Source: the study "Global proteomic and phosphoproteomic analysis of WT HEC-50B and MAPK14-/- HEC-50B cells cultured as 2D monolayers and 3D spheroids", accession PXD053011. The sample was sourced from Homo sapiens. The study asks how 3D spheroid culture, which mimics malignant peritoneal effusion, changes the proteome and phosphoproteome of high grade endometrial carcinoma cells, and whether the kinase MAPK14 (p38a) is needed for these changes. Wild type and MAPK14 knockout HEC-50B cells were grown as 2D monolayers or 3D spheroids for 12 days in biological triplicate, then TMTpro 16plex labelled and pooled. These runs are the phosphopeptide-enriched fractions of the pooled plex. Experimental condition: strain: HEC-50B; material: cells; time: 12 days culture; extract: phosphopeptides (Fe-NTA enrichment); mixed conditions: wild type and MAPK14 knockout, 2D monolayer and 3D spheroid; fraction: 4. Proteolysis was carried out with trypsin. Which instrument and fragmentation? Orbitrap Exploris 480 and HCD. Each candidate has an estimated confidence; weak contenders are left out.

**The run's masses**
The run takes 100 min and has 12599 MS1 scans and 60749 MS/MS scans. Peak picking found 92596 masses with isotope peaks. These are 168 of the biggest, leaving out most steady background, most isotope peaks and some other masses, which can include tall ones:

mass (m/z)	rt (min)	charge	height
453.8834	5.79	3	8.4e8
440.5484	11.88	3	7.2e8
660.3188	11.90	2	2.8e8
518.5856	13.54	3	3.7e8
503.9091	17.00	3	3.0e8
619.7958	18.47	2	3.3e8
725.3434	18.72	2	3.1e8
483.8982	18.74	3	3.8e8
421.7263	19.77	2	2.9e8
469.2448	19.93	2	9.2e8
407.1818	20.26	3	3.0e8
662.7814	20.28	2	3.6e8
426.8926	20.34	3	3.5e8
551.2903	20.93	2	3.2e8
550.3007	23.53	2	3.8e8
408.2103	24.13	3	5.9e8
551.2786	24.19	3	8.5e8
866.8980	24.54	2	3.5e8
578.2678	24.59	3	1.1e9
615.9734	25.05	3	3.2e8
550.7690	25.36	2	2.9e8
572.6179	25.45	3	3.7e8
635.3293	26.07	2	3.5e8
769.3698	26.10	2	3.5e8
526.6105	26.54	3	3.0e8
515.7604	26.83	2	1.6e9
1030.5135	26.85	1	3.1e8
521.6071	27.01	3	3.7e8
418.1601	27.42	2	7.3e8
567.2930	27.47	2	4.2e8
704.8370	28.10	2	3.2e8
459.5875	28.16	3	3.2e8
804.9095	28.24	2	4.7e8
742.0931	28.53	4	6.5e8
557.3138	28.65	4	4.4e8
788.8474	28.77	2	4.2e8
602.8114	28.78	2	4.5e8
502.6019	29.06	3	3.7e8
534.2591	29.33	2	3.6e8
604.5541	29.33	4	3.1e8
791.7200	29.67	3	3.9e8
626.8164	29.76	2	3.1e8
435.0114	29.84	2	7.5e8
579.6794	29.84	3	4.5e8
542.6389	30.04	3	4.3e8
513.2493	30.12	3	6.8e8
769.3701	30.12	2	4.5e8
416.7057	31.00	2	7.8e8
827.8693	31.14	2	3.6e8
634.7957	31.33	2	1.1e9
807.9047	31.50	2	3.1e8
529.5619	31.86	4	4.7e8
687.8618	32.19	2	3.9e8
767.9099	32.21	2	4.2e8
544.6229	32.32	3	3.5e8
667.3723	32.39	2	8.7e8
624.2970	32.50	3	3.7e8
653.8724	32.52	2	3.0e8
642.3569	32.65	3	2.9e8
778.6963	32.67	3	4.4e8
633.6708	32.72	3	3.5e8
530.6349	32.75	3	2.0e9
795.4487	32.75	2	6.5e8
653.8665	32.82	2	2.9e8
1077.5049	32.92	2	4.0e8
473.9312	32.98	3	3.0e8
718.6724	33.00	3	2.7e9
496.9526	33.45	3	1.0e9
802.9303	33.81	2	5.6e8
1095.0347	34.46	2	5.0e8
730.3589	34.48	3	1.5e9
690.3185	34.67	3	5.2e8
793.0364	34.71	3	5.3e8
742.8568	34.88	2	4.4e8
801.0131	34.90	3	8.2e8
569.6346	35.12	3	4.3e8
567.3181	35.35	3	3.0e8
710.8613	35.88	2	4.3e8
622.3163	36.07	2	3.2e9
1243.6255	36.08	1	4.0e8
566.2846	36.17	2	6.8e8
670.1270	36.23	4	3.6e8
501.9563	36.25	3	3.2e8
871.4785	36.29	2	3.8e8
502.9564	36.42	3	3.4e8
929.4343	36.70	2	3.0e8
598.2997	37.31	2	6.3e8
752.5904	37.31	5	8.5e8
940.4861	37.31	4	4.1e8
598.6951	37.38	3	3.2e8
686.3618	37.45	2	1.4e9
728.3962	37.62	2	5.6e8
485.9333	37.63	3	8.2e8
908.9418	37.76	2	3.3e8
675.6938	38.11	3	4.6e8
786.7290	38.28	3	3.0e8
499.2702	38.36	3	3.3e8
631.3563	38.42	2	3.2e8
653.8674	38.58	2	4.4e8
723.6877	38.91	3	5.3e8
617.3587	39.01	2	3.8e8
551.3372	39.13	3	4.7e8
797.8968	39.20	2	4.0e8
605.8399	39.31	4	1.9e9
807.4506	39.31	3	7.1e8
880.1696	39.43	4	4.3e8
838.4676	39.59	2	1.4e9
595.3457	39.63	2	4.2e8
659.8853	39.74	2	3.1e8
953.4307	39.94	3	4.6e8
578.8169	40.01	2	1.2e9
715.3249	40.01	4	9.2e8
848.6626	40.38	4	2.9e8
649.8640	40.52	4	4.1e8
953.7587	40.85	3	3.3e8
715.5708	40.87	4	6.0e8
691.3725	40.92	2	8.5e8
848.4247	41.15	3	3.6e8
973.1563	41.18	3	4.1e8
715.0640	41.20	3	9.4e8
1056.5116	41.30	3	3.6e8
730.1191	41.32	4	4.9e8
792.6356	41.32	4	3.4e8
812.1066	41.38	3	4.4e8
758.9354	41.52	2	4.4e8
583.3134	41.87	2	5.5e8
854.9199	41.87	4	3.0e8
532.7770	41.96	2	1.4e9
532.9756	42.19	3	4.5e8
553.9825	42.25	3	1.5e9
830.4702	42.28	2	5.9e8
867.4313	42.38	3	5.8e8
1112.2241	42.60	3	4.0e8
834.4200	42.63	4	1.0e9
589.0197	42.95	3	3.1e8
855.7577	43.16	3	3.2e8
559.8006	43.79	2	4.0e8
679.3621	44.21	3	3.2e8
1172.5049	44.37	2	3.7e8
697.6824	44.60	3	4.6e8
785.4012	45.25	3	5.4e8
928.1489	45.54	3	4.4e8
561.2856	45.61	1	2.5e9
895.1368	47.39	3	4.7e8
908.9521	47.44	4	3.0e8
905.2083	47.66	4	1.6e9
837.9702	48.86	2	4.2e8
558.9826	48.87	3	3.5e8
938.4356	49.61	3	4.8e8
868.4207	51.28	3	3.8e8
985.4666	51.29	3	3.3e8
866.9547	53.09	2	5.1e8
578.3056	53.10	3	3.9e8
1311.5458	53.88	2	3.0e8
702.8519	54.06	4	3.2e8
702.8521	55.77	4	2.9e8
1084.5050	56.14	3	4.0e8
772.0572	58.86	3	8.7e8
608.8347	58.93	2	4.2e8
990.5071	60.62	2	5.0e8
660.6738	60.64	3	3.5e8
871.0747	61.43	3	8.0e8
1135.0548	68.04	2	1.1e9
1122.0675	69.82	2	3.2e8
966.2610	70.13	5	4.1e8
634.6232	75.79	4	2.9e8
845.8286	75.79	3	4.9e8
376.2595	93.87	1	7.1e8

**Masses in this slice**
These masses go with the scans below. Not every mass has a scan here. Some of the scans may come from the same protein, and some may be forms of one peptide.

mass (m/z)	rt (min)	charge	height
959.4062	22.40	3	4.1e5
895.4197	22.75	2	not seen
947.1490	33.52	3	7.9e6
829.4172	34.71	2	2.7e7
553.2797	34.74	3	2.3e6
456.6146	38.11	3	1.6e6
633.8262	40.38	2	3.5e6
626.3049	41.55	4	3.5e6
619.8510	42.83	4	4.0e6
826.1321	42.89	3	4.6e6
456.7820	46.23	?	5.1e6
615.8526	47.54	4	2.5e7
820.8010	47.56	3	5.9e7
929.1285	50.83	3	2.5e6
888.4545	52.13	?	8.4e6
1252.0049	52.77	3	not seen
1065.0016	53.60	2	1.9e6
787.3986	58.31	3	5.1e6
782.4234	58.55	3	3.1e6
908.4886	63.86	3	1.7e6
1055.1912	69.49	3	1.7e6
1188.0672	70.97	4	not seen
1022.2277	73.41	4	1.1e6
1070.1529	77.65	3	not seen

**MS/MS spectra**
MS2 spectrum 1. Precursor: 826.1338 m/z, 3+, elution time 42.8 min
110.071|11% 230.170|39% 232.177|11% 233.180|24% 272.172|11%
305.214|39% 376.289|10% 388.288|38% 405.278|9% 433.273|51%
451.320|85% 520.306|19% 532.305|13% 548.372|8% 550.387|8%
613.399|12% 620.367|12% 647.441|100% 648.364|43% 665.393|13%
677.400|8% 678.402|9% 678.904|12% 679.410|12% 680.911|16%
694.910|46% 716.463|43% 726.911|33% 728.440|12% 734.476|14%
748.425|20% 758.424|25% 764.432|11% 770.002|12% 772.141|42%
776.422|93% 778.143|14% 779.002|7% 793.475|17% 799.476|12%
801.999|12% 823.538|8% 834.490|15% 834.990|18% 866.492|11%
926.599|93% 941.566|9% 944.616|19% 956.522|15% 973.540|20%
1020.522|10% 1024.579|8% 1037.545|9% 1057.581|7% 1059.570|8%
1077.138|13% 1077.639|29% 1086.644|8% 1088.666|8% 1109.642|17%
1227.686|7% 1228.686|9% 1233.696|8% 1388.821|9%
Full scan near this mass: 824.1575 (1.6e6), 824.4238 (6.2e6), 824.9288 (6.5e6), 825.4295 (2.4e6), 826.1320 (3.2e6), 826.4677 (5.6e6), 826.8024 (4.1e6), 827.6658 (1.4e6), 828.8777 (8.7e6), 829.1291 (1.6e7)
Leading candidate: [+304.2071]-QSQQPM[+15.9949]K[+304.2071]PIS[+79.9663]PVK[+304.2071]
Probability: 99%
Other contenders: none
Annotation: 451.320 = y1 | 550.387 = y2 | 647.441 = y3 | 1024.579 = y6 | 433.273 = b1 | 520.306 = b2 | 648.364 = b3 | 776.422 = b4 | 726.911 = b7++ | 716.463 = y4-H3PO4 | 926.599 = y6-H3PO4 | 801.999 = y9-H3PO4++ | 1388.821 = b7-CH4SO | 866.492 = b10-H3PO4++ | 405.278 = a1 | 620.367 = a3 | 748.425 = a4 | 793.475 = prec-H3PO4+++ | 677.400 = internal PM[+15.9949]K[+304.2071] | 305.214 = tag ion

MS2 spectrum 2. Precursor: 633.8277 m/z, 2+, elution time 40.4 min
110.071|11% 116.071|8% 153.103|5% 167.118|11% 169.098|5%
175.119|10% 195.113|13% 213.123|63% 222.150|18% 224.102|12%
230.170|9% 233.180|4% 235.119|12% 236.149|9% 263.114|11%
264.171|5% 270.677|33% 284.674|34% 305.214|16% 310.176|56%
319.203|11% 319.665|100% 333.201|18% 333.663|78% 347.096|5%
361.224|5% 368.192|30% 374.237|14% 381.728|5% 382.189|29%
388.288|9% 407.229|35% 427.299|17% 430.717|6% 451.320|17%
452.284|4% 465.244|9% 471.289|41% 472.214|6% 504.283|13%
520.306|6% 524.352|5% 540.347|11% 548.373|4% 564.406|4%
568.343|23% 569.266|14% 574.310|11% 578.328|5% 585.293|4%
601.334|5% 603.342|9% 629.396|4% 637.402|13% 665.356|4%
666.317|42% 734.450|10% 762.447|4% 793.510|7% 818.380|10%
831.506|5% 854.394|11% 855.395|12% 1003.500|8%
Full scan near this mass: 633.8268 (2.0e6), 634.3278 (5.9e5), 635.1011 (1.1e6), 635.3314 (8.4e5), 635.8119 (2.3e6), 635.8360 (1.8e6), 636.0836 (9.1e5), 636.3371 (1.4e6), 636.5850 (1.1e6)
Leading candidate: [+304.2071]-S[+79.9663]PPPPPPPP
Probability: 99%
Other contenders: none
Annotation: 116.071 = y1 | 213.123 = y2 | 310.176 = y3 | 407.229 = y4 | 504.283 = y5 | 601.334 = y6 | 472.214 = b1 | 569.266 = b2 | 666.317 = b3 | 195.113 = y2-H2O | 471.289 = b2-H3PO4 | 568.343 = b3-H3PO4 | 762.447 = b5-H3PO4 | 305.214 = tag ion

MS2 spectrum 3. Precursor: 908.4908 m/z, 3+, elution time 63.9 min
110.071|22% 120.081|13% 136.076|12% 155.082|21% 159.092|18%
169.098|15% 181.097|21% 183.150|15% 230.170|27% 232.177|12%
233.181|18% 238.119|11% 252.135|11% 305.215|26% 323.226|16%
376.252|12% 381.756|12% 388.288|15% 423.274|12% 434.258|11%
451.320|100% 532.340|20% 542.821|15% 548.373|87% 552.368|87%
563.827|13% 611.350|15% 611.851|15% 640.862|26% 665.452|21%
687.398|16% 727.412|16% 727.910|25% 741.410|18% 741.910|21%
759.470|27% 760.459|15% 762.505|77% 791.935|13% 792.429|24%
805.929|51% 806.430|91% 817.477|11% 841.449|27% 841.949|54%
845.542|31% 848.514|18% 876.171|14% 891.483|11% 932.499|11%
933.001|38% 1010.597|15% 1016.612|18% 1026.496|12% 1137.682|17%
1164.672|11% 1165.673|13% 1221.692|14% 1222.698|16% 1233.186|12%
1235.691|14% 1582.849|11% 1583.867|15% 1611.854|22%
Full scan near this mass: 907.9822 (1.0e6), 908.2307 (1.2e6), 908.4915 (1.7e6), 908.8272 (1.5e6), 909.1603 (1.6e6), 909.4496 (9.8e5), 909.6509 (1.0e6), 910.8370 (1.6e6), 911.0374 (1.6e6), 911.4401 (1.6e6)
Leading candidate: [+304.2071]-LREQYGLGPYEAVT[+79.9663]PLTK[+304.2071]
Probability: 99%
Other contenders: none
Annotation: 451.320 = y1 | 552.368 = y2 | 665.452 = y3 | 762.505 = y4 | 381.756 = y4++ | 1164.672 = b7 | 1221.692 = b8 | 611.350 = b8++ | 741.410 = b10++ | 805.929 = b11++ | 841.449 = b12++ | 845.542 = y5-H3PO4 | 423.274 = y5-H3PO4++ | 932.499 = b14-H3PO4++ | 136.076 = Y immonium | 305.215 = tag ion | 611.851 = b8++ M+1 | 741.910 = b10++ M+1 | 806.430 = b11++ M+1 | 841.949 = b12++ M+1 | 1165.673 = b7 M+1 | 1222.698 = b8 M+1

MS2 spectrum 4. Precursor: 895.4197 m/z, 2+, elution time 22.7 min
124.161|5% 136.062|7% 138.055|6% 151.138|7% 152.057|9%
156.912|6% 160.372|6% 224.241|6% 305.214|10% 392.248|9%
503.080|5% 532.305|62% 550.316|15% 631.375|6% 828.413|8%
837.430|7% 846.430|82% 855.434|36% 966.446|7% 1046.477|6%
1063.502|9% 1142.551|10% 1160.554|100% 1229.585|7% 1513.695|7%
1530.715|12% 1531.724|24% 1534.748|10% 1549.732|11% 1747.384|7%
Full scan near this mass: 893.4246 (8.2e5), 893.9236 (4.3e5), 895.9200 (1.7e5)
Leading candidate: [+304.2071]-SAS[+79.9663]PPPATSSSSSSR
Probability: 90%
Other contenders: none
Annotation: 966.446 = y10 | 1063.502 = y11 | 1160.554 = y12 | 392.248 = b1 | 1046.477 = y11-NH3 | 1142.551 = y12-H2O | 1229.585 = y13-H3PO4 | 532.305 = b3-H3PO4 | 846.430 = prec-H3PO4++ | 305.214 = tag ion

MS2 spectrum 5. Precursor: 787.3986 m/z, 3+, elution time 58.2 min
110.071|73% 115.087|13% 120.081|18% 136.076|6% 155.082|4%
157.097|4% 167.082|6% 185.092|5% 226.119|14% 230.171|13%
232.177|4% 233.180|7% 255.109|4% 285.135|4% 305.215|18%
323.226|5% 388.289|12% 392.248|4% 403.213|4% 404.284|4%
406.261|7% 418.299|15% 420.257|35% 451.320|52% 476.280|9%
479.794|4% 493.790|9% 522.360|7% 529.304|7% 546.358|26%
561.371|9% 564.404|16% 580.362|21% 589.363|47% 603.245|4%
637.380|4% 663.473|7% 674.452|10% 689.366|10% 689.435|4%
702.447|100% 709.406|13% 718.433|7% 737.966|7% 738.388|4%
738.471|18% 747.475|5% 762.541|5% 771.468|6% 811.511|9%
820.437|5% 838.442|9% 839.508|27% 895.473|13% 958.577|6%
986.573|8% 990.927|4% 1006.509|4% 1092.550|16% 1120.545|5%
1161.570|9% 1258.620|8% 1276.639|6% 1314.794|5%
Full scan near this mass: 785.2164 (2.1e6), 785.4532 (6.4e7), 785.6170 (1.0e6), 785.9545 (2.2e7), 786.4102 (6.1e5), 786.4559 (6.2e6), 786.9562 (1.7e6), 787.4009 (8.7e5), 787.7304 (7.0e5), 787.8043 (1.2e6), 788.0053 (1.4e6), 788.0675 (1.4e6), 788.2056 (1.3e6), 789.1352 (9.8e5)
Leading candidate: [+304.2071]-GNLLHFPSS[+79.9663]QGEEEK[+304.2071]
Probability: 70%
Other contenders: [+304.2071]-GNLLHFPS[+79.9663]SQGEEEK[+304.2071] (30%)
Positional isomers that this scan does not fully resolve.
Annotation (top candidate): 451.320 = y1 | 580.362 = y2 | 709.406 = y3 | 838.442 = y4 | 895.473 = y5 | 476.280 = b2 | 589.363 = b3 | 702.447 = b4 | 839.508 = b5 | 420.257 = b5++ | 986.573 = b6 | 493.790 = b6++ | 820.437 = y4-H2O | 1006.509 = y6-NH3 | 1092.550 = y7-H3PO4 | 1276.639 = y9-H3PO4 | 561.371 = a3 | 674.452 = a4 | 811.511 = a5 | 958.577 = a6 | 157.097 = internal PS-CO | 167.082 = internal PS-H2O | 185.092 = internal PS | 285.135 = internal HF | 110.071 = H immonium | 120.081 = F immonium | 305.215 = tag ion

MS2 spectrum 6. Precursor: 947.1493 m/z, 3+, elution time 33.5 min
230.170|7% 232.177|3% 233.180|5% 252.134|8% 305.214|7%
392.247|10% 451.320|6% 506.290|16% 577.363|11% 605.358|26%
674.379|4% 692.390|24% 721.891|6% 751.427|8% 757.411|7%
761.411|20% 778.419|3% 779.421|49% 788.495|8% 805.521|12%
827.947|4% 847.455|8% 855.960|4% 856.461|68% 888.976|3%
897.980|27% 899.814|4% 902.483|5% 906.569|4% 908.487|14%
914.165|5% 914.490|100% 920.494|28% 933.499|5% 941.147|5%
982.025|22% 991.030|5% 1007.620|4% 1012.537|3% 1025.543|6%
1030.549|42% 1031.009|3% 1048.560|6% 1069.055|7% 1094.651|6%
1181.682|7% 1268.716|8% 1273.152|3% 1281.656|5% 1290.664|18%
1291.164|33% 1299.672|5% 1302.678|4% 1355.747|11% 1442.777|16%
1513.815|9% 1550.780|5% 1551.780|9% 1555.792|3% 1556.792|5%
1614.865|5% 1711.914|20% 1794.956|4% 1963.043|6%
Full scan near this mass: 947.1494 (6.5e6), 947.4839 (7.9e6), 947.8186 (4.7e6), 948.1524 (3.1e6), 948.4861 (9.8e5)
Leading candidate: [+304.2071]-SNVSSPAT[+79.9663]PTASSSSSTTPTRK[+304.2071]
Probability: 98%
Other contenders: none
Annotation: 451.320 = y1 | 805.521 = y4 | 906.569 = y5 | 1007.620 = y6 | 1094.651 = y7 | 1181.682 = y8 | 1268.716 = y9 | 1355.747 = y10 | 1442.777 = y11 | 721.891 = y11++ | 1513.815 = y12 | 757.411 = y12++ | 1614.865 = y13 | 1711.914 = y14 | 856.461 = y14++ | 1031.009 = y17++ | 392.247 = b1 | 506.290 = b2 | 605.358 = b3 | 692.390 = b4 | 779.421 = b5 | 788.495 = y4-NH3 | 847.455 = y14-H2O++ | 1794.956 = y15-H3PO4 | 897.980 = y15-H3PO4++ | 933.499 = y16-H3PO4++ | 1963.043 = y17-H3PO4 | 982.025 = y17-H3PO4++ | 1025.543 = y18-H3PO4++ | 1069.055 = y19-H3PO4++ | 674.379 = b4-H2O | 761.411 = b5-H2O | 1030.549 = b8-H3PO4 | 577.363 = a3 | 751.427 = a5 | 914.490 = prec-H3PO4+++ | 941.147 = prec-H2O+++ | 305.214 = tag ion

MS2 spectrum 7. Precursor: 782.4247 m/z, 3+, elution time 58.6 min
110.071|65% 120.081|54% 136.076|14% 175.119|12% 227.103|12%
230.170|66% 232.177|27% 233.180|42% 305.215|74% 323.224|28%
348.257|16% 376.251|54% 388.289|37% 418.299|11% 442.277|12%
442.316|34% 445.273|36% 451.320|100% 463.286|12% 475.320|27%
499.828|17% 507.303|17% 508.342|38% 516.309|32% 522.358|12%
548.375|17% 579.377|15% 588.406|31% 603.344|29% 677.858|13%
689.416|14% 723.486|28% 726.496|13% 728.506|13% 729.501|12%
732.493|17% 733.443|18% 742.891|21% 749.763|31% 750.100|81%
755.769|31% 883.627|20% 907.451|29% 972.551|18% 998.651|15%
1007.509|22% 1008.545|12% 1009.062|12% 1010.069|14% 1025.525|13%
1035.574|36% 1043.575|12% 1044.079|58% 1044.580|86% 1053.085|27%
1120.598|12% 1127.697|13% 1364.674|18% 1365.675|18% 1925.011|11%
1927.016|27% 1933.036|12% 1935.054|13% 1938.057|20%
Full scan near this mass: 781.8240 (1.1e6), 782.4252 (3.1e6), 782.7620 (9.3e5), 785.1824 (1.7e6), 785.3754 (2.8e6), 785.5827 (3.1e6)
Leading candidate: [+304.2071]-ASAS[+79.9663]FQELEDK[+304.2071]K[+304.2071]
Probability: 80%
Other contenders: [+304.2071]-AS[+79.9663]ASFQELEDK[+304.2071]K[+304.2071] (15%)
Positional isomers that this scan does not fully resolve.
Annotation (top candidate): 451.320 = y1 | 883.627 = y2 | 442.316 = y2++ | 998.651 = y3 | 499.828 = y3++ | 1127.697 = y4 | 376.251 = b1 | 463.286 = b2 | 445.273 = b2-H2O | 516.309 = b3-H2O | 603.344 = b4-H3PO4 | 1007.509 = b7-H3PO4 | 1120.598 = b8-H3PO4 | 1364.674 = b10-H3PO4 | 348.257 = a1 | 749.763 = prec-H3PO4+++ | 120.081 = F immonium | 305.215 = tag ion | 750.100 = prec-H3PO4+++ M+1 | 1365.675 = b10-H3PO4 M+1

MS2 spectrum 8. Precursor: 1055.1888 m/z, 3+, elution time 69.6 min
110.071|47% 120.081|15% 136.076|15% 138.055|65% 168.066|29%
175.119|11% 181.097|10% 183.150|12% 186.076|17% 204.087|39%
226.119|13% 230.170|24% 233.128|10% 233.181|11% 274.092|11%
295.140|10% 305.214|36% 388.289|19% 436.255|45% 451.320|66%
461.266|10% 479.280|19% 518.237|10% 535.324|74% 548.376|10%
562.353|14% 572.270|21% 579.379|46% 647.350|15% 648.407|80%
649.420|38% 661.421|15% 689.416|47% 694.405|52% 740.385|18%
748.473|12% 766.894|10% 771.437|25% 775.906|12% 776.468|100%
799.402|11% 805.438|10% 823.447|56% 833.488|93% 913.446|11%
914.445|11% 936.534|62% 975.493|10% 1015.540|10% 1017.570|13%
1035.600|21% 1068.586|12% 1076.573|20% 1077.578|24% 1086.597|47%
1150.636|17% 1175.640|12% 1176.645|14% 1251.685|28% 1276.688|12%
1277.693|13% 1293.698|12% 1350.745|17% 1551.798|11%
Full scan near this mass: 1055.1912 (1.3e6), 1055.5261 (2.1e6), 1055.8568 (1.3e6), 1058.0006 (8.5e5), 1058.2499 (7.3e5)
Leading candidate: [+304.2071]-MVIQGPSS[+79.9663]PQGEAM[+15.9949]VTDVLEDQK[+304.2071]
Probability: 98%
Other contenders: none
Annotation: 451.320 = y1 | 579.379 = y2 | 694.405 = y3 | 823.447 = y4 | 936.534 = y5 | 1035.600 = y6 | 1150.636 = y7 | 1251.685 = y8 | 1350.745 = y9 | 436.255 = b1 | 535.324 = b2 | 648.407 = b3 | 776.468 = b4 | 833.488 = b5 | 1017.570 = b7 | 562.353 = y2-NH3 | 805.438 = y4-H2O | 740.385 = y10-H2O++ | 1551.798 = y11-NH3 | 775.906 = y11-H2O++ | 1086.597 = b8-H3PO4 | 748.473 = a4 | 226.119 = internal PQ | 305.214 = tag ion

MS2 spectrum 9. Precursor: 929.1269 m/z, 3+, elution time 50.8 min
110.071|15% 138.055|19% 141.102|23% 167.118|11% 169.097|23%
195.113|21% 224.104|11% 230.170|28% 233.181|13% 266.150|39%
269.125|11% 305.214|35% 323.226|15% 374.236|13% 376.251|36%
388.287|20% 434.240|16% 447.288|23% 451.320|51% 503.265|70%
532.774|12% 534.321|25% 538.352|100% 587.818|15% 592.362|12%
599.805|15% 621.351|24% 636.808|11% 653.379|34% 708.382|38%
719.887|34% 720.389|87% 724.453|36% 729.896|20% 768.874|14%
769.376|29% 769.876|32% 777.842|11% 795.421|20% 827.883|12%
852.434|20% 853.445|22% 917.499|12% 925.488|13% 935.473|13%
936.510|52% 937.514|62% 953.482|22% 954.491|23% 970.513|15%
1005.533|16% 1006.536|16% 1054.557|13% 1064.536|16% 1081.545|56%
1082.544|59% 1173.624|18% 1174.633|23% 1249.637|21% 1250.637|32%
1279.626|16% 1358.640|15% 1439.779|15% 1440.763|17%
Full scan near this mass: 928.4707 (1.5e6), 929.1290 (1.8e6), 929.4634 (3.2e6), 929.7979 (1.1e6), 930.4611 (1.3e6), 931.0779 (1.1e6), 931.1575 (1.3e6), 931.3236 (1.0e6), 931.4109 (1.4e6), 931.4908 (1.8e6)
Leading candidate: [+304.2071]-AASSSSGTQPAPPAPAS[+79.9663]PWDSK[+304.2071]
Probability: 99%
Other contenders: none
Annotation: 451.320 = y1 | 538.352 = y2 | 653.379 = y3 | 936.510 = y5 | 768.874 = y11++ | 376.251 = b1 | 447.288 = b2 | 534.321 = b3 | 621.351 = b4 | 708.382 = b5 | 795.421 = b6 | 852.434 = b7 | 953.482 = b8 | 1081.545 = b9 | 1249.637 = b11 | 1005.533 = y6-H3PO4 | 503.265 = y6-H3PO4++ | 1173.624 = y8-H3PO4 | 719.887 = y11-H3PO4++ | 935.473 = b8-H2O | 925.488 = a8 | 141.102 = internal PA-CO | 167.118 = internal PP-CO | 169.097 = internal PA | 195.113 = internal PP | 266.150 = internal PAP | 434.240 = internal PAPPA | 305.214 = tag ion | 954.491 = b8 M+1 | 1006.536 = y6-H3PO4 M+1 | 1082.544 = b9 M+1 | 1174.633 = y8-H3PO4 M+1 | 1250.637 = b11 M+1

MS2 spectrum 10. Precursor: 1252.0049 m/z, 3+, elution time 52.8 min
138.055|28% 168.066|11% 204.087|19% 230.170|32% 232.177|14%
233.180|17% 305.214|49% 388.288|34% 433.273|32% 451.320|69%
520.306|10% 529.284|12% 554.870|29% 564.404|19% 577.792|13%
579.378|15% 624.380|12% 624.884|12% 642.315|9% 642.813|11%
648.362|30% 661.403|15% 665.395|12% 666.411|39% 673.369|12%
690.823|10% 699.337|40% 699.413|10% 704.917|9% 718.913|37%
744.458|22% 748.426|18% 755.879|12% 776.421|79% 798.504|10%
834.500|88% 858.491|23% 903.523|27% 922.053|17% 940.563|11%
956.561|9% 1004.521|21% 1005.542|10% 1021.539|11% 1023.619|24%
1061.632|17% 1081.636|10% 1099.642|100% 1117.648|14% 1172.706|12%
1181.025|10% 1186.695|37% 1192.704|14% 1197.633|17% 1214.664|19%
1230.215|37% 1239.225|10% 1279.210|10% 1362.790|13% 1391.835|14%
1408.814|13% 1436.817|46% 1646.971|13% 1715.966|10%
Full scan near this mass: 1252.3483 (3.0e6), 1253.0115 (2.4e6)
Relative to scan 1, the neutral mass is about 1277.61 Da heavier. Shared peaks include that scan's b1, b2, b3, b4 and y1.
Leading candidate: [+304.2071]-QSQQPMK[+304.2071]PIS[+79.9663]PVK[+304.2071]DPVS[+79.9663]PASQK[+304.2071]
Probability: 99%
Other contenders: none
Annotation: 451.320 = y1 | 579.378 = y2 | 666.411 = y3 | 834.500 = y5 | 433.273 = b1 | 520.306 = b2 | 648.362 = b3 | 776.421 = b4 | 1004.521 = b6 | 1436.817 = b7 | 718.913 = b7++ | 1005.542 = b12++ | 1279.210 = b14++ | 903.523 = y6-H3PO4 | 1099.642 = y8-H3PO4 | 1214.664 = y9-H3PO4 | 922.053 = y12-H3PO4++ | 1715.966 = b10-H3PO4 | 858.491 = b10-H3PO4++ | 956.561 = b12-H3PO4++ | 1172.706 = b13-H3PO4++ | 1230.215 = b14-H3PO4++ | 748.426 = a4 | 1408.814 = a7 | 661.403 = internal PMK[+304.2071] | 744.458 = internal PVK[+304.2071]D | 305.214 = tag ion

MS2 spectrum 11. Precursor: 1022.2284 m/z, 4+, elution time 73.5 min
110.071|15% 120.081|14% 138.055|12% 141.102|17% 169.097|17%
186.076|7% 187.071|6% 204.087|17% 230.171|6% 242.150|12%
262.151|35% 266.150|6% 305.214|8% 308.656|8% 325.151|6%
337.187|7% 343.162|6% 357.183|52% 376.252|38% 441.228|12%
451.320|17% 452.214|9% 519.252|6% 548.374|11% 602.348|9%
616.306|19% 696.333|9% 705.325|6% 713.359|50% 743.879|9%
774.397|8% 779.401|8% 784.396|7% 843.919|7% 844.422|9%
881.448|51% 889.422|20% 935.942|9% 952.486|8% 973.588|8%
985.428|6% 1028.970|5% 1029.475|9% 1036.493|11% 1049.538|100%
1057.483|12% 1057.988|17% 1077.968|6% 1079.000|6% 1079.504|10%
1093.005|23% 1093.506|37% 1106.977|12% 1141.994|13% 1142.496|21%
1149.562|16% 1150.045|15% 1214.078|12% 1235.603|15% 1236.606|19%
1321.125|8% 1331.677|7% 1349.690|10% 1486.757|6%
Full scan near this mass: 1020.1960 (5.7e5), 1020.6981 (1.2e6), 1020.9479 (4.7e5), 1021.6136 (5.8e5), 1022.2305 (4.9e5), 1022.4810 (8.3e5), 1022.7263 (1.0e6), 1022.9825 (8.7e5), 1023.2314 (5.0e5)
Leading candidate: [+304.2071]-APEGDDFLSLHAES[+79.9663]DGEGALQVDLGEPAPAPPAADSR
Probability: 99%
Other contenders: none
Annotation: 262.151 = y2 | 519.252 = y5 | 616.306 = y6 | 308.656 = y6++ | 713.359 = y7 | 357.183 = y7++ | 784.396 = y8 | 881.448 = y9 | 441.228 = y9++ | 952.486 = y10 | 1049.538 = y11 | 1235.603 = y13 | 376.252 = b1 | 602.348 = b3 | 774.397 = b5 | 889.422 = b6 | 1036.493 = b7 | 1236.606 = b9 | 1349.690 = b10 | 1486.757 = b11 | 743.879 = b11++ | 779.401 = b12++ | 843.919 = b13++ | 1077.968 = b17++ | 1141.994 = b19++ | 696.333 = y7-NH3 | 1331.677 = b10-H2O | 935.942 = b15-H3PO4++ | 1028.970 = b17-H3PO4++ | 1057.483 = b18-H3PO4++ | 1093.005 = b19-H3PO4++ | 141.102 = internal PA-CO | 169.097 = internal PA | 187.071 = internal EG | 242.150 = internal LQ | 266.150 = internal PAP | 337.187 = internal PAPA | 343.162 = internal QVD | 452.214 = internal PPAAD | 110.071 = H immonium | 120.081 = F immonium | 305.214 = tag ion | 844.422 = b13++ M+1 | 1029.475 = b17-H3PO4++ M+1 | 1057.988 = b18-H3PO4++ M+1 | 1093.506 = b19-H3PO4++ M+1 | 1142.496 = b19++ M+1

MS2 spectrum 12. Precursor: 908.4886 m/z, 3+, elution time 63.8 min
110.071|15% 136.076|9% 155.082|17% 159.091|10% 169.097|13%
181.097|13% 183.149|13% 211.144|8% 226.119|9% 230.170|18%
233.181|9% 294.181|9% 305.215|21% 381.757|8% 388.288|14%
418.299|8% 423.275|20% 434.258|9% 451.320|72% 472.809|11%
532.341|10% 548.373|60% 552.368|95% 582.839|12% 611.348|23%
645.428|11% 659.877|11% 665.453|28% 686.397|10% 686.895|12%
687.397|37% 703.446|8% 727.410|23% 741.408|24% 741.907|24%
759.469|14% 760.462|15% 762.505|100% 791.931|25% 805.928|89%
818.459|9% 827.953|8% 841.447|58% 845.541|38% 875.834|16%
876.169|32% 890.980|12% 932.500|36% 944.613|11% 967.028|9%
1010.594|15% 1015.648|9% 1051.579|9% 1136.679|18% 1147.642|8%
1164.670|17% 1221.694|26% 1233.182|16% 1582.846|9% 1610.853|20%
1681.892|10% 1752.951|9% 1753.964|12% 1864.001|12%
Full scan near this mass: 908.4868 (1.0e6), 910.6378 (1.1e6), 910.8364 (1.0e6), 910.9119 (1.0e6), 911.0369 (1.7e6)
Same precursor as scan 3 and at about the same time. Recurring here: scan 3's b10++, b11++, b12++, y1, y2, y3, y4 and y4++.
Leading candidate: [+304.2071]-LREQYGLGPYEAVT[+79.9663]PLTK[+304.2071]
Probability: 90%
Other contenders: none
Annotation: 451.320 = y1 | 552.368 = y2 | 665.453 = y3 | 762.505 = y4 | 381.757 = y4++ | 418.299 = b1 | 703.446 = b3 | 1051.579 = b6 | 1164.670 = b7 | 582.839 = b7++ | 1221.694 = b8 | 611.348 = b8++ | 659.877 = b9++ | 741.408 = b10++ | 1610.853 = b11 | 805.928 = b11++ | 1681.892 = b12 | 841.447 = b12++ | 890.980 = b13++ | 845.541 = y5-H3PO4 | 423.275 = y5-H3PO4++ | 944.613 = y6-H3PO4 | 472.809 = y6-H3PO4++ | 1015.648 = y7-H3PO4 | 1147.642 = b7-NH3 | 1864.001 = b14-H3PO4 | 932.500 = b14-H3PO4++ | 1136.679 = a7 | 1582.846 = a11 | 875.834 = prec-H3PO4+++ | 155.082 = internal GP | 183.149 = internal PL-CO | 211.144 = internal PL | 136.076 = Y immonium | 305.215 = tag ion | 741.907 = b10++ M+1 | 876.169 = prec-H3PO4+++ M+1

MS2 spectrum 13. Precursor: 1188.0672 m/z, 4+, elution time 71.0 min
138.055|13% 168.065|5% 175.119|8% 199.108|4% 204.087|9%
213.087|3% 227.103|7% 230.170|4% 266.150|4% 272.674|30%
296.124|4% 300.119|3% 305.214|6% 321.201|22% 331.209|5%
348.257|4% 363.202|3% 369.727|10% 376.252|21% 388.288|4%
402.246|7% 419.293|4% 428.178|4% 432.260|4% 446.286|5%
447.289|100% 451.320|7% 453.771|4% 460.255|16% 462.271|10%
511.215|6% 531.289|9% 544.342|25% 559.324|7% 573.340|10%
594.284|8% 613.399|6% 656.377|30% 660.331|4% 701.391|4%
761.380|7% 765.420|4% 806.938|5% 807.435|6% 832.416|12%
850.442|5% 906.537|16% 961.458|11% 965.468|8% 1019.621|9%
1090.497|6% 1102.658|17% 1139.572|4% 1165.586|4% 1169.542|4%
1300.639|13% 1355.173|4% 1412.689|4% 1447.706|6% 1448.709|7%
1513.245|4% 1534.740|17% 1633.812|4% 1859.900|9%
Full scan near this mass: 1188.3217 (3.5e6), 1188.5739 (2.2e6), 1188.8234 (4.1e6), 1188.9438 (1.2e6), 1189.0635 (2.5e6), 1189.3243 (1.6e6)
Leading candidate: [+304.2071]-AAPPPPALT[+79.9663]PDSQTVDS[+79.9663]SC[+57.0215]K[+304.2071]TPEVSFLPEEATEEAGVR
Probability: 30%
Other contenders: [+304.2071]-AAPPPPALT[+79.9663]PDSQTVDSS[+79.9663]C[+57.0215]K[+304.2071]TPEVSFLPEEATEEAGVR (25%); [+304.2071]-AAPPPPALT[+79.9663]PDSQTVDSSC[+57.0215]K[+304.2071]T[+79.9663]PEVSFLPEEATEEAGVR (25%); [+304.2071]-AAPPPPALTPDS[+79.9663]QTVDS[+79.9663]SC[+57.0215]K[+304.2071]TPEVSFLPEEATEEAGVR (5%)
Positional isomers that this scan does not fully resolve.
Annotation (top candidate): 175.119 = y1 | 331.209 = y3 | 402.246 = y4 | 531.289 = y5 | 266.150 = y5++ | 660.331 = y6 | 761.380 = y7 | 832.416 = y8 | 961.458 = y9 | 1090.497 = y10 | 594.284 = y11++ | 1300.639 = y12 | 1447.706 = y13 | 1534.740 = y14 | 1633.812 = y15 | 1859.900 = y17 | 376.252 = b1 | 447.289 = b2 | 544.342 = b3 | 906.537 = b7 | 1019.621 = b8 | 1169.542 = y11-H2O | 1355.173 = y22-H3PO4++ | 1102.658 = b9-H3PO4 | 348.257 = a1 | 419.293 = a2 | 199.108 = internal TP | 213.087 = internal PD | 227.103 = internal PE | 300.119 = internal PDS | 363.202 = internal APPP | 428.178 = internal PDSQ | 460.255 = internal PPPPA | 573.340 = internal PPPPAL | 305.214 = tag ion | 1448.709 = y13 M+1

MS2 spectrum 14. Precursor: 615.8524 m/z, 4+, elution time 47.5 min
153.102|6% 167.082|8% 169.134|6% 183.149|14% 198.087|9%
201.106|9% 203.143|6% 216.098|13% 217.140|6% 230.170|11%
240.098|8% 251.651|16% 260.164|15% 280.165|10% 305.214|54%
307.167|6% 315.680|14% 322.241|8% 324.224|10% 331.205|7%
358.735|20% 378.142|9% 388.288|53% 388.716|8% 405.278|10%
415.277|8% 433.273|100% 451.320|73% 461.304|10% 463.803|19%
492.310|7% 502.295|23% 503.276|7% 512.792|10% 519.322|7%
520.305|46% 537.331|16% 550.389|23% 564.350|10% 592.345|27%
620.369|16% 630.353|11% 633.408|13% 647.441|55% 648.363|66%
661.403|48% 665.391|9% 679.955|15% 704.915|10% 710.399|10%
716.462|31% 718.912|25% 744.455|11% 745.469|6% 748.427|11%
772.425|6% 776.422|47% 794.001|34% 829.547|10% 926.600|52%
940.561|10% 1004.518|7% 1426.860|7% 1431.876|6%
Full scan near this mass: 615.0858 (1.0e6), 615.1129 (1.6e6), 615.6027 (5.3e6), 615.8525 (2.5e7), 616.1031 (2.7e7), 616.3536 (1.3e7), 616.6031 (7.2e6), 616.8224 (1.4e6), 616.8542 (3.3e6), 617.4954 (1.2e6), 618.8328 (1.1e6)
Compared with scan 1, this peptide measures about 16.00 Da lighter. Recurring here: scan 1's b1, b2, b3, b4, y1, y2 and y3. Shifted by that mass, divided by the ion's charge: scan 1's b7++ to 718.912.
Leading candidate: [+304.2071]-QSQQPMK[+304.2071]PIS[+79.9663]PVK[+304.2071]
Probability: 99%
Other contenders: none
Annotation: 451.320 = y1 | 550.389 = y2 | 647.441 = y3 | 324.224 = y3++ | 512.792 = y6++ | 433.273 = b1 | 520.305 = b2 | 648.363 = b3 | 776.422 = b4 | 1004.518 = b6 | 718.912 = b7++ | 716.462 = y4-H3PO4 | 358.735 = y4-H3PO4++ | 829.547 = y5-H3PO4 | 415.277 = y5-H3PO4++ | 926.600 = y6-H3PO4 | 463.803 = y6-H3PO4++ | 679.955 = y7-H3PO4++ | 745.469 = y8-H3PO4++ | 794.001 = y9-H3PO4++ | 502.295 = b2-H2O | 503.276 = b2-NH3 | 630.353 = b3-H2O | 710.399 = b7-NH3++ | 405.278 = a1 | 492.310 = a2 | 620.369 = a3 | 748.427 = a4 | 198.087 = internal SQ-H2O | 216.098 = internal SQ | 378.142 = internal PIS[+79.9663] | 564.350 = internal MK[+304.2071] | 661.403 = internal PMK[+304.2071] | 305.214 = tag ion

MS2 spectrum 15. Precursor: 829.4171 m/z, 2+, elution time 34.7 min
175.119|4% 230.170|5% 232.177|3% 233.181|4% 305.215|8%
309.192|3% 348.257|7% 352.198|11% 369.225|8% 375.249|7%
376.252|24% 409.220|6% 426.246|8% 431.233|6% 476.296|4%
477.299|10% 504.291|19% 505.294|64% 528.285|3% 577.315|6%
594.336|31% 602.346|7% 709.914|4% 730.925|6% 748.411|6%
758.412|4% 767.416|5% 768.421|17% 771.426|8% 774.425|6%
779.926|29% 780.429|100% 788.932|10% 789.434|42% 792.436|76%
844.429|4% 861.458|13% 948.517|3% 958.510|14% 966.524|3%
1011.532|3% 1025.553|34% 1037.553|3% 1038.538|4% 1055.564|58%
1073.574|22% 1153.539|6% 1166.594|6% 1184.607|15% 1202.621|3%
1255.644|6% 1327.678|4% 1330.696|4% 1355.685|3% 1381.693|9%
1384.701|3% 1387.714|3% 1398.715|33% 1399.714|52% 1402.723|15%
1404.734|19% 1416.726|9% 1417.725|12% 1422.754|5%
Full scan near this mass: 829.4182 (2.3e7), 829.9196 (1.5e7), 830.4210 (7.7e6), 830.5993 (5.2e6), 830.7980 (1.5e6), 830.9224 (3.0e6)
Leading candidate: [+304.2071]-AEPPS[+79.9663]PTPAGPPR
Probability: 99%
Other contenders: none
Annotation: 175.119 = y1 | 369.225 = y3 | 426.246 = y4 | 594.336 = y6 | 792.436 = y8 | 1153.539 = y11 | 376.252 = b1 | 505.294 = b2 | 602.346 = b3 | 352.198 = y3-NH3 | 409.220 = y4-NH3 | 577.315 = y6-NH3 | 774.425 = y8-H2O | 861.458 = y9-H3PO4 | 431.233 = y9-H3PO4++ | 958.510 = y10-H3PO4 | 1055.564 = y11-H3PO4 | 528.285 = y11-H3PO4++ | 1184.607 = y12-H3PO4 | 768.421 = b5-H3PO4 | 966.524 = b7-H3PO4 | 348.257 = a1 | 477.299 = a2 | 780.429 = prec-H3PO4++ | 305.215 = tag ion

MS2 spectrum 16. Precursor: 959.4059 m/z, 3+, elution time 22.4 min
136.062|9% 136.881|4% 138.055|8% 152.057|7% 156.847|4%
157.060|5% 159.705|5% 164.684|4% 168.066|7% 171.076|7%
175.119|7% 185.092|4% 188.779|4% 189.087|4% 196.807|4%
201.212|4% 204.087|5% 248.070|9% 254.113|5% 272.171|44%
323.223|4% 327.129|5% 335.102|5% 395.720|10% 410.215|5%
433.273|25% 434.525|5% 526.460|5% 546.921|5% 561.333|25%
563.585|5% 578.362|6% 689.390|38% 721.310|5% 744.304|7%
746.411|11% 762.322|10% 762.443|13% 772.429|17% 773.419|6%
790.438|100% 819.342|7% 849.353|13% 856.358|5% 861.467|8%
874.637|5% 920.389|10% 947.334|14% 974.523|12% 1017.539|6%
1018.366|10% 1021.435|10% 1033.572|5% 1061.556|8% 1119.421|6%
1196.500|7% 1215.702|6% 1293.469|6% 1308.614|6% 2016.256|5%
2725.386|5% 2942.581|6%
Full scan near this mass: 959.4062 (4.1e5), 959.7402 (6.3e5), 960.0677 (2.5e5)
Leading candidate: [+304.2071]-QQQTPSSC[+57.0215]SSTSSSTASSC[+57.0215]SSS[+79.9663]PR
Probability: 75%
Other contenders: [+304.2071]-QQQTPSSC[+57.0215]SSTSSSTASSC[+57.0215]S[+79.9663]SSPR (10%); [+304.2071]-QQQTPSSC[+57.0215]SSTSSSTASSC[+57.0215]SS[+79.9663]SPR (10%)
Positional isomers that this scan does not fully resolve.
Annotation (top candidate): 175.119 = y1 | 272.171 = y2 | 947.334 = y8 | 1018.366 = y9 | 1119.421 = y10 | 1293.469 = y12 | 433.273 = b1 | 561.333 = b2 | 689.390 = b3 | 790.438 = b4 | 974.523 = b6 | 1061.556 = b7 | 1308.614 = b9 | 762.322 = y7-H3PO4 | 849.353 = y8-H3PO4 | 920.389 = y9-H3PO4 | 1021.435 = y10-H3PO4 | 772.429 = b4-H2O | 773.419 = b4-NH3 | 762.443 = a4 | 171.076 = internal ST-H2O | 185.092 = internal PS | 189.087 = internal ST | 248.070 = internal SC[+57.0215] | 335.102 = internal SSC[+57.0215]

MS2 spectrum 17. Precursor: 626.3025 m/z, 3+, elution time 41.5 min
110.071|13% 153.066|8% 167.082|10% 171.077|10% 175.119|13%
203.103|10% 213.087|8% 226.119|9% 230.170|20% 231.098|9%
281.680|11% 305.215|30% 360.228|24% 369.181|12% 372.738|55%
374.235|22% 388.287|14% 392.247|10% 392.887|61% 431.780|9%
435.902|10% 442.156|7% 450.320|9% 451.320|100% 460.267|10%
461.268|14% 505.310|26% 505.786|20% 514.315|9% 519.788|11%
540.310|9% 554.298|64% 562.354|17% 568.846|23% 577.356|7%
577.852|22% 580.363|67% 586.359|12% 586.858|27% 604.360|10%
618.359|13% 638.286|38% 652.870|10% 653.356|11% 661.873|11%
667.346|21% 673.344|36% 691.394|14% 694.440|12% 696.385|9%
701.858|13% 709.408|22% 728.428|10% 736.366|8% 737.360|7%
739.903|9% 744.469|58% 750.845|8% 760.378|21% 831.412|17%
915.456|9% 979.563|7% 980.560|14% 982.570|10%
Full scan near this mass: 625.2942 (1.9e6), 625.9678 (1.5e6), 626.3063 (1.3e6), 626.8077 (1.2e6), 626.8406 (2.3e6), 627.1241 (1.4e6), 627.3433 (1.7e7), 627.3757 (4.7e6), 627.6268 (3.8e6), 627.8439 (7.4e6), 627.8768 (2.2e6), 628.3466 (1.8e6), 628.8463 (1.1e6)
Leading candidate: [+304.2071]-S[+79.9663]PSVAAM[+15.9949]ASPQLC[+57.0215]R via the M+2 peak
Probability: 70%
Other contenders: [+304.2071]-SPS[+79.9663]VAAM[+15.9949]ASPQLC[+57.0215]R via the M+2 peak (5%)
Positional isomers that this scan does not fully resolve.
Annotation (top candidate): 175.119 = y1 | 673.344 = y5 | 760.378 = y6 | 831.412 = y7 | 638.286 = b3-H2O | 737.360 = b4-H2O | 728.428 = b5-H3PO4 | 305.215 = tag ion

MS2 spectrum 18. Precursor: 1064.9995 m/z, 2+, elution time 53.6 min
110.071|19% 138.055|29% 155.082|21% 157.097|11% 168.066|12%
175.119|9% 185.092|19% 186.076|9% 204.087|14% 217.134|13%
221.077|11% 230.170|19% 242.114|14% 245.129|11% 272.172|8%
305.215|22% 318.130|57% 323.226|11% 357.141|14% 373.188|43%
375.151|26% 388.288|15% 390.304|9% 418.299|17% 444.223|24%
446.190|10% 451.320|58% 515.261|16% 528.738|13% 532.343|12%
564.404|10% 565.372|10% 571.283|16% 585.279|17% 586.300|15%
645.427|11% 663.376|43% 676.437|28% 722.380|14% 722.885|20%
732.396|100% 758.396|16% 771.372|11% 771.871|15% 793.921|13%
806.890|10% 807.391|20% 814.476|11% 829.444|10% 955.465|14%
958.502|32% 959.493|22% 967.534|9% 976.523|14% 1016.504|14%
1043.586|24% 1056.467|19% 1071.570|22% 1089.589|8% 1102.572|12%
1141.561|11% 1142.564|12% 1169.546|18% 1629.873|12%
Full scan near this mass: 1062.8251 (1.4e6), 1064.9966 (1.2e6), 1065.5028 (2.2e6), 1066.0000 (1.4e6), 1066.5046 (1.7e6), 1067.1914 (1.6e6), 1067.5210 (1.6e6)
Leading candidate: [+304.2071]-RSDS[+79.9663]PEIPFQAAAGPSD
Probability: 99%
Other contenders: none
Annotation: 221.077 = y2 | 318.130 = y3 | 375.151 = y4 | 446.190 = y5 | 663.376 = b3 | 1056.467 = b6 | 1169.546 = b7 | 771.372 = b10++ | 806.890 = b11++ | 357.141 = y4-H2O | 732.396 = b4-H3PO4 | 829.444 = b5-H3PO4 | 958.502 = b6-H3PO4 | 1071.570 = b7-H3PO4 | 722.380 = b10-H3PO4++ | 1141.561 = a7 | 242.114 = internal GPS | 373.188 = internal PFQ | 444.223 = internal PFQA | 515.261 = internal PFQAA | 586.300 = internal PFQAAA | 305.215 = tag ion | 722.885 = b10-H3PO4++ M+1 | 771.871 = b10++ M+1 | 807.391 = b11++ M+1 | 1142.564 = a7 M+1

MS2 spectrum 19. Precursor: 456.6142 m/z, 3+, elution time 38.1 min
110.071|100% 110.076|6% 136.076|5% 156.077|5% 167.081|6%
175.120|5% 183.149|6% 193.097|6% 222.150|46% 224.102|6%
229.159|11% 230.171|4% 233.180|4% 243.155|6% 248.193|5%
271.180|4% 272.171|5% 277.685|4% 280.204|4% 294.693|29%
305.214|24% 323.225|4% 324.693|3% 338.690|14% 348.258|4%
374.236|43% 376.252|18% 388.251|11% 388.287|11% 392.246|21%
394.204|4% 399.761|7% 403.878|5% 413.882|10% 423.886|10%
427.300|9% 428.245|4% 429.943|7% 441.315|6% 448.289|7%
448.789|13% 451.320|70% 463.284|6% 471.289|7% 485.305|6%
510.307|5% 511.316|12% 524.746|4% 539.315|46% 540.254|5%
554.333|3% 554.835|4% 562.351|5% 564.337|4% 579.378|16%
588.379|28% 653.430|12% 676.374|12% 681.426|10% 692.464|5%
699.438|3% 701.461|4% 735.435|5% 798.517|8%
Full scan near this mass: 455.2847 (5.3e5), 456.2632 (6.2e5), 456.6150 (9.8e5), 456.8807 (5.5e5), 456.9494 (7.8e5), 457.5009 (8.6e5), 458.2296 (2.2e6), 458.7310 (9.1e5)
Leading candidate: unassigned

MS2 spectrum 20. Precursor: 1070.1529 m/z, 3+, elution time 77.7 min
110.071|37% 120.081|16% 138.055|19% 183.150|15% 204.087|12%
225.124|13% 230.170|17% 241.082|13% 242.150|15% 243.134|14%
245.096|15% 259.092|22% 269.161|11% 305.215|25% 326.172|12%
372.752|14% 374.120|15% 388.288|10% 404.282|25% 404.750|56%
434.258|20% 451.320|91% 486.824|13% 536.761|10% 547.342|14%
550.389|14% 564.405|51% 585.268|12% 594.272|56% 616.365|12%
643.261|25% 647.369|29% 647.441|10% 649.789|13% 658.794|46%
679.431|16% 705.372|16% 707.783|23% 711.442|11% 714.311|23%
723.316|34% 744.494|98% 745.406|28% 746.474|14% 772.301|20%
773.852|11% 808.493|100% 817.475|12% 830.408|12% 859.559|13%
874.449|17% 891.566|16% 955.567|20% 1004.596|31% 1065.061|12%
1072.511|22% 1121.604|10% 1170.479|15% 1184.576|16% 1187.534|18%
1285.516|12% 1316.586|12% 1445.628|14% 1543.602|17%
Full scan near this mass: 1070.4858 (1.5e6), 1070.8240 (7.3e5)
Leading candidate: [+304.2071]-ELS[+79.9663]EES[+79.9663]EDEELQLEEFPM[+15.9949]LK[+304.2071]
Probability: 99%
Other contenders: none
Annotation: 451.320 = y1 | 564.405 = y2 | 711.442 = y3 | 808.493 = y4 | 404.750 = y4++ | 955.567 = y5 | 434.258 = b1 | 547.342 = b2 | 647.441 = y3-CH4SO | 744.494 = y4-CH4SO | 372.752 = y4-CH4SO++ | 891.566 = y5-CH4SO | 616.365 = b3-H3PO4 | 745.406 = b4-H3PO4 | 874.449 = b5-H3PO4 | 1170.479 = b7-H3PO4 | 1285.516 = b8-H3PO4 | 1543.602 = b10-H3PO4 | 374.120 = internal EDE | 120.081 = F immonium | 305.215 = tag ion

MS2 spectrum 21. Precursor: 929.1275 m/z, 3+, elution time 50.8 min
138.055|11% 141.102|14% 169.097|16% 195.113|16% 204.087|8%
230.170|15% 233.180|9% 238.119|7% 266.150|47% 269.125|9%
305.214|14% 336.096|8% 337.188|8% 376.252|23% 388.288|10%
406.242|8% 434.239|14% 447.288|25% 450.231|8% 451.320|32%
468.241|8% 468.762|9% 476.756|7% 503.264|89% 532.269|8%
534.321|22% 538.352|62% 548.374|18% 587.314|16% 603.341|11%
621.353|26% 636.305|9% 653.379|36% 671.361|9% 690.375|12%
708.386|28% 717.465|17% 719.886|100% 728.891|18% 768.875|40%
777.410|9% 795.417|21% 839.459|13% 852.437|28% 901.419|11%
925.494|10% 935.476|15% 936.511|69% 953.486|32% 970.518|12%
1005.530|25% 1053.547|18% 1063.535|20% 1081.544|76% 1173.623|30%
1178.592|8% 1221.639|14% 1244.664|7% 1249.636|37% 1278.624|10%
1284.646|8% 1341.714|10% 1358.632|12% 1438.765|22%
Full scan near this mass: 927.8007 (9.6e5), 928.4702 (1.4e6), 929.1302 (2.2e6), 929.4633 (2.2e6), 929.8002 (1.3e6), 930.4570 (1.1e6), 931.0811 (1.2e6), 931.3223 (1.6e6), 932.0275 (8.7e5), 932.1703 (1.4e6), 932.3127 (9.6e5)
The same precursor as scan 9 and at about the same time. The peaks in common include that scan's b8, b9, b11, y1, y2, y3, y5 and y11++.
Leading candidate: [+304.2071]-AASSSSGTQPAPPAPAS[+79.9663]PWDSK[+304.2071]
Probability: 99%
Other contenders: none
Annotation: 451.320 = y1 | 538.352 = y2 | 653.379 = y3 | 839.459 = y4 | 936.511 = y5 | 468.762 = y5++ | 636.305 = y8++ | 768.875 = y11++ | 376.252 = b1 | 447.288 = b2 | 534.321 = b3 | 621.353 = b4 | 708.386 = b5 | 795.417 = b6 | 852.437 = b7 | 953.486 = b8 | 1081.544 = b9 | 1178.592 = b10 | 1249.636 = b11 | 1005.530 = y6-H3PO4 | 1173.623 = y8-H3PO4 | 587.314 = y8-H3PO4++ | 1244.664 = y9-H3PO4 | 1341.714 = y10-H3PO4 | 671.361 = y10-H3PO4++ | 1438.765 = y11-H3PO4 | 719.886 = y11-H3PO4++ | 603.341 = b4-H2O | 690.375 = b5-H2O | 777.410 = b6-H2O | 935.476 = b8-H2O | 1063.535 = b9-H2O | 925.494 = a8 | 1053.547 = a9 | 1221.639 = a11 | 141.102 = internal PA-CO | 169.097 = internal PA | 195.113 = internal PP | 266.150 = internal PAP | 336.096 = internal PAS[+79.9663] | 337.188 = internal APPA | 434.239 = internal PAPPA | 305.214 = tag ion

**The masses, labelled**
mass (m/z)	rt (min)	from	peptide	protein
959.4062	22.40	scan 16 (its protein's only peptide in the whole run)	[+304.2071]-QQQTPSSC[+57.0215]SSTSSSTASSC[+57.0215]SSS[+79.9663]PR (site uncertain)	RASSF10 (rests on one peptide)
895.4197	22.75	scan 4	[+304.2071]-SAS[+79.9663]PPPATSSSSSSR	SCAF1
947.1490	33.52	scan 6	[+304.2071]-SNVSSPAT[+79.9663]PTASSSSSTTPTRK[+304.2071]	TP53BP1
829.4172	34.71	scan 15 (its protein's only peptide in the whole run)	[+304.2071]-AEPPS[+79.9663]PTPAGPPR	ADCY6 (rests on one peptide)
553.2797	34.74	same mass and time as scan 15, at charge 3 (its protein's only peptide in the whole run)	[+304.2071]-AEPPS[+79.9663]PTPAGPPR	ADCY6 (rests on one peptide)
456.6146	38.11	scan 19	not assigned	-
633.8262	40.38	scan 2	[+304.2071]-S[+79.9663]PPPPPPPP	SCAF1 (or a close relative)
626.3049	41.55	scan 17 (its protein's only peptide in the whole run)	[+304.2071]-S[+79.9663]PSVAAM[+15.9949]ASPQLC[+57.0215]R via the M+2 peak (uncertain)	MPST, if the peptide is right (rests on one peptide)
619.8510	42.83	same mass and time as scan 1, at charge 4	[+304.2071]-QSQQPM[+15.9949]K[+304.2071]PIS[+79.9663]PVK[+304.2071]	TP53BP1
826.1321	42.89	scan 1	[+304.2071]-QSQQPM[+15.9949]K[+304.2071]PIS[+79.9663]PVK[+304.2071]	TP53BP1
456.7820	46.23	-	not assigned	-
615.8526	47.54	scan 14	[+304.2071]-QSQQPMK[+304.2071]PIS[+79.9663]PVK[+304.2071]	TP53BP1
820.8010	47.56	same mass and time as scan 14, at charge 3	[+304.2071]-QSQQPMK[+304.2071]PIS[+79.9663]PVK[+304.2071]	TP53BP1
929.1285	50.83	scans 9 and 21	[+304.2071]-AASSSSGTQPAPPAPAS[+79.9663]PWDSK[+304.2071]	SCAF1
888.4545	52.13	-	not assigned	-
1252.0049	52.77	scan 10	[+304.2071]-QSQQPMK[+304.2071]PIS[+79.9663]PVK[+304.2071]DPVS[+79.9663]PASQK[+304.2071]	TP53BP1
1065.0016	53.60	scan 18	[+304.2071]-RSDS[+79.9663]PEIPFQAAAGPSD	TP53BP1
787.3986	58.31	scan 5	[+304.2071]-GNLLHFPSS[+79.9663]QGEEEK[+304.2071] (site uncertain)	TP53BP1
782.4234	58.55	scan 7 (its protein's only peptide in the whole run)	[+304.2071]-ASAS[+79.9663]FQELEDK[+304.2071]K[+304.2071] (site uncertain)	DNAJC2 (rests on one peptide)
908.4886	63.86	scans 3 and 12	[+304.2071]-LREQYGLGPYEAVT[+79.9663]PLTK[+304.2071]	TP53BP1
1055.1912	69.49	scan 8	[+304.2071]-MVIQGPSS[+79.9663]PQGEAM[+15.9949]VTDVLEDQK[+304.2071]	TP53BP1
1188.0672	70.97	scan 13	[+304.2071]-AAPPPPALT[+79.9663]PDSQTVDS[+79.9663]SC[+57.0215]K[+304.2071]TPEVSFLPEEATEEAGVR (site uncertain)	SCAF1
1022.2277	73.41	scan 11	[+304.2071]-APEGDDFLSLHAES[+79.9663]DGEGALQVDLGEPAPAPPAADSR	SCAF1
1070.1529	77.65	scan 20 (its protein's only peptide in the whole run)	[+304.2071]-ELS[+79.9663]EES[+79.9663]EDEELQLEEFPM[+15.9949]LK[+304.2071]	DNAJC2 (rests on one peptide)

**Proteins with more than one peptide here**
- Scans 1, 3, 5, 6, 8, 10, 12, 14 and 18: 7 peptides of TP53-binding protein 1 (TP53BP1, Q12888). These scans cover residues 1060-1074, 1085-1129, 1459-1475, 1596-1613 and 1631-1652 of its 1972 residues.
- Scans 2, 4, 9, 11, 13 and 21: 5 peptides of Splicing factor, arginine/serine-rich 19 (SCAF1, Q9H7N4). These scans cover residues 207-215, 440-476, 532-553, 612-626 and 981-1018 of its 1312 residues. 1 of the peptides could also come from a close relative.
- Scans 7 and 20: 2 peptides of DnaJ homolog subfamily C member 2 (DNAJC2, Q99543). These scans cover residues 46-77 of its 621 residues.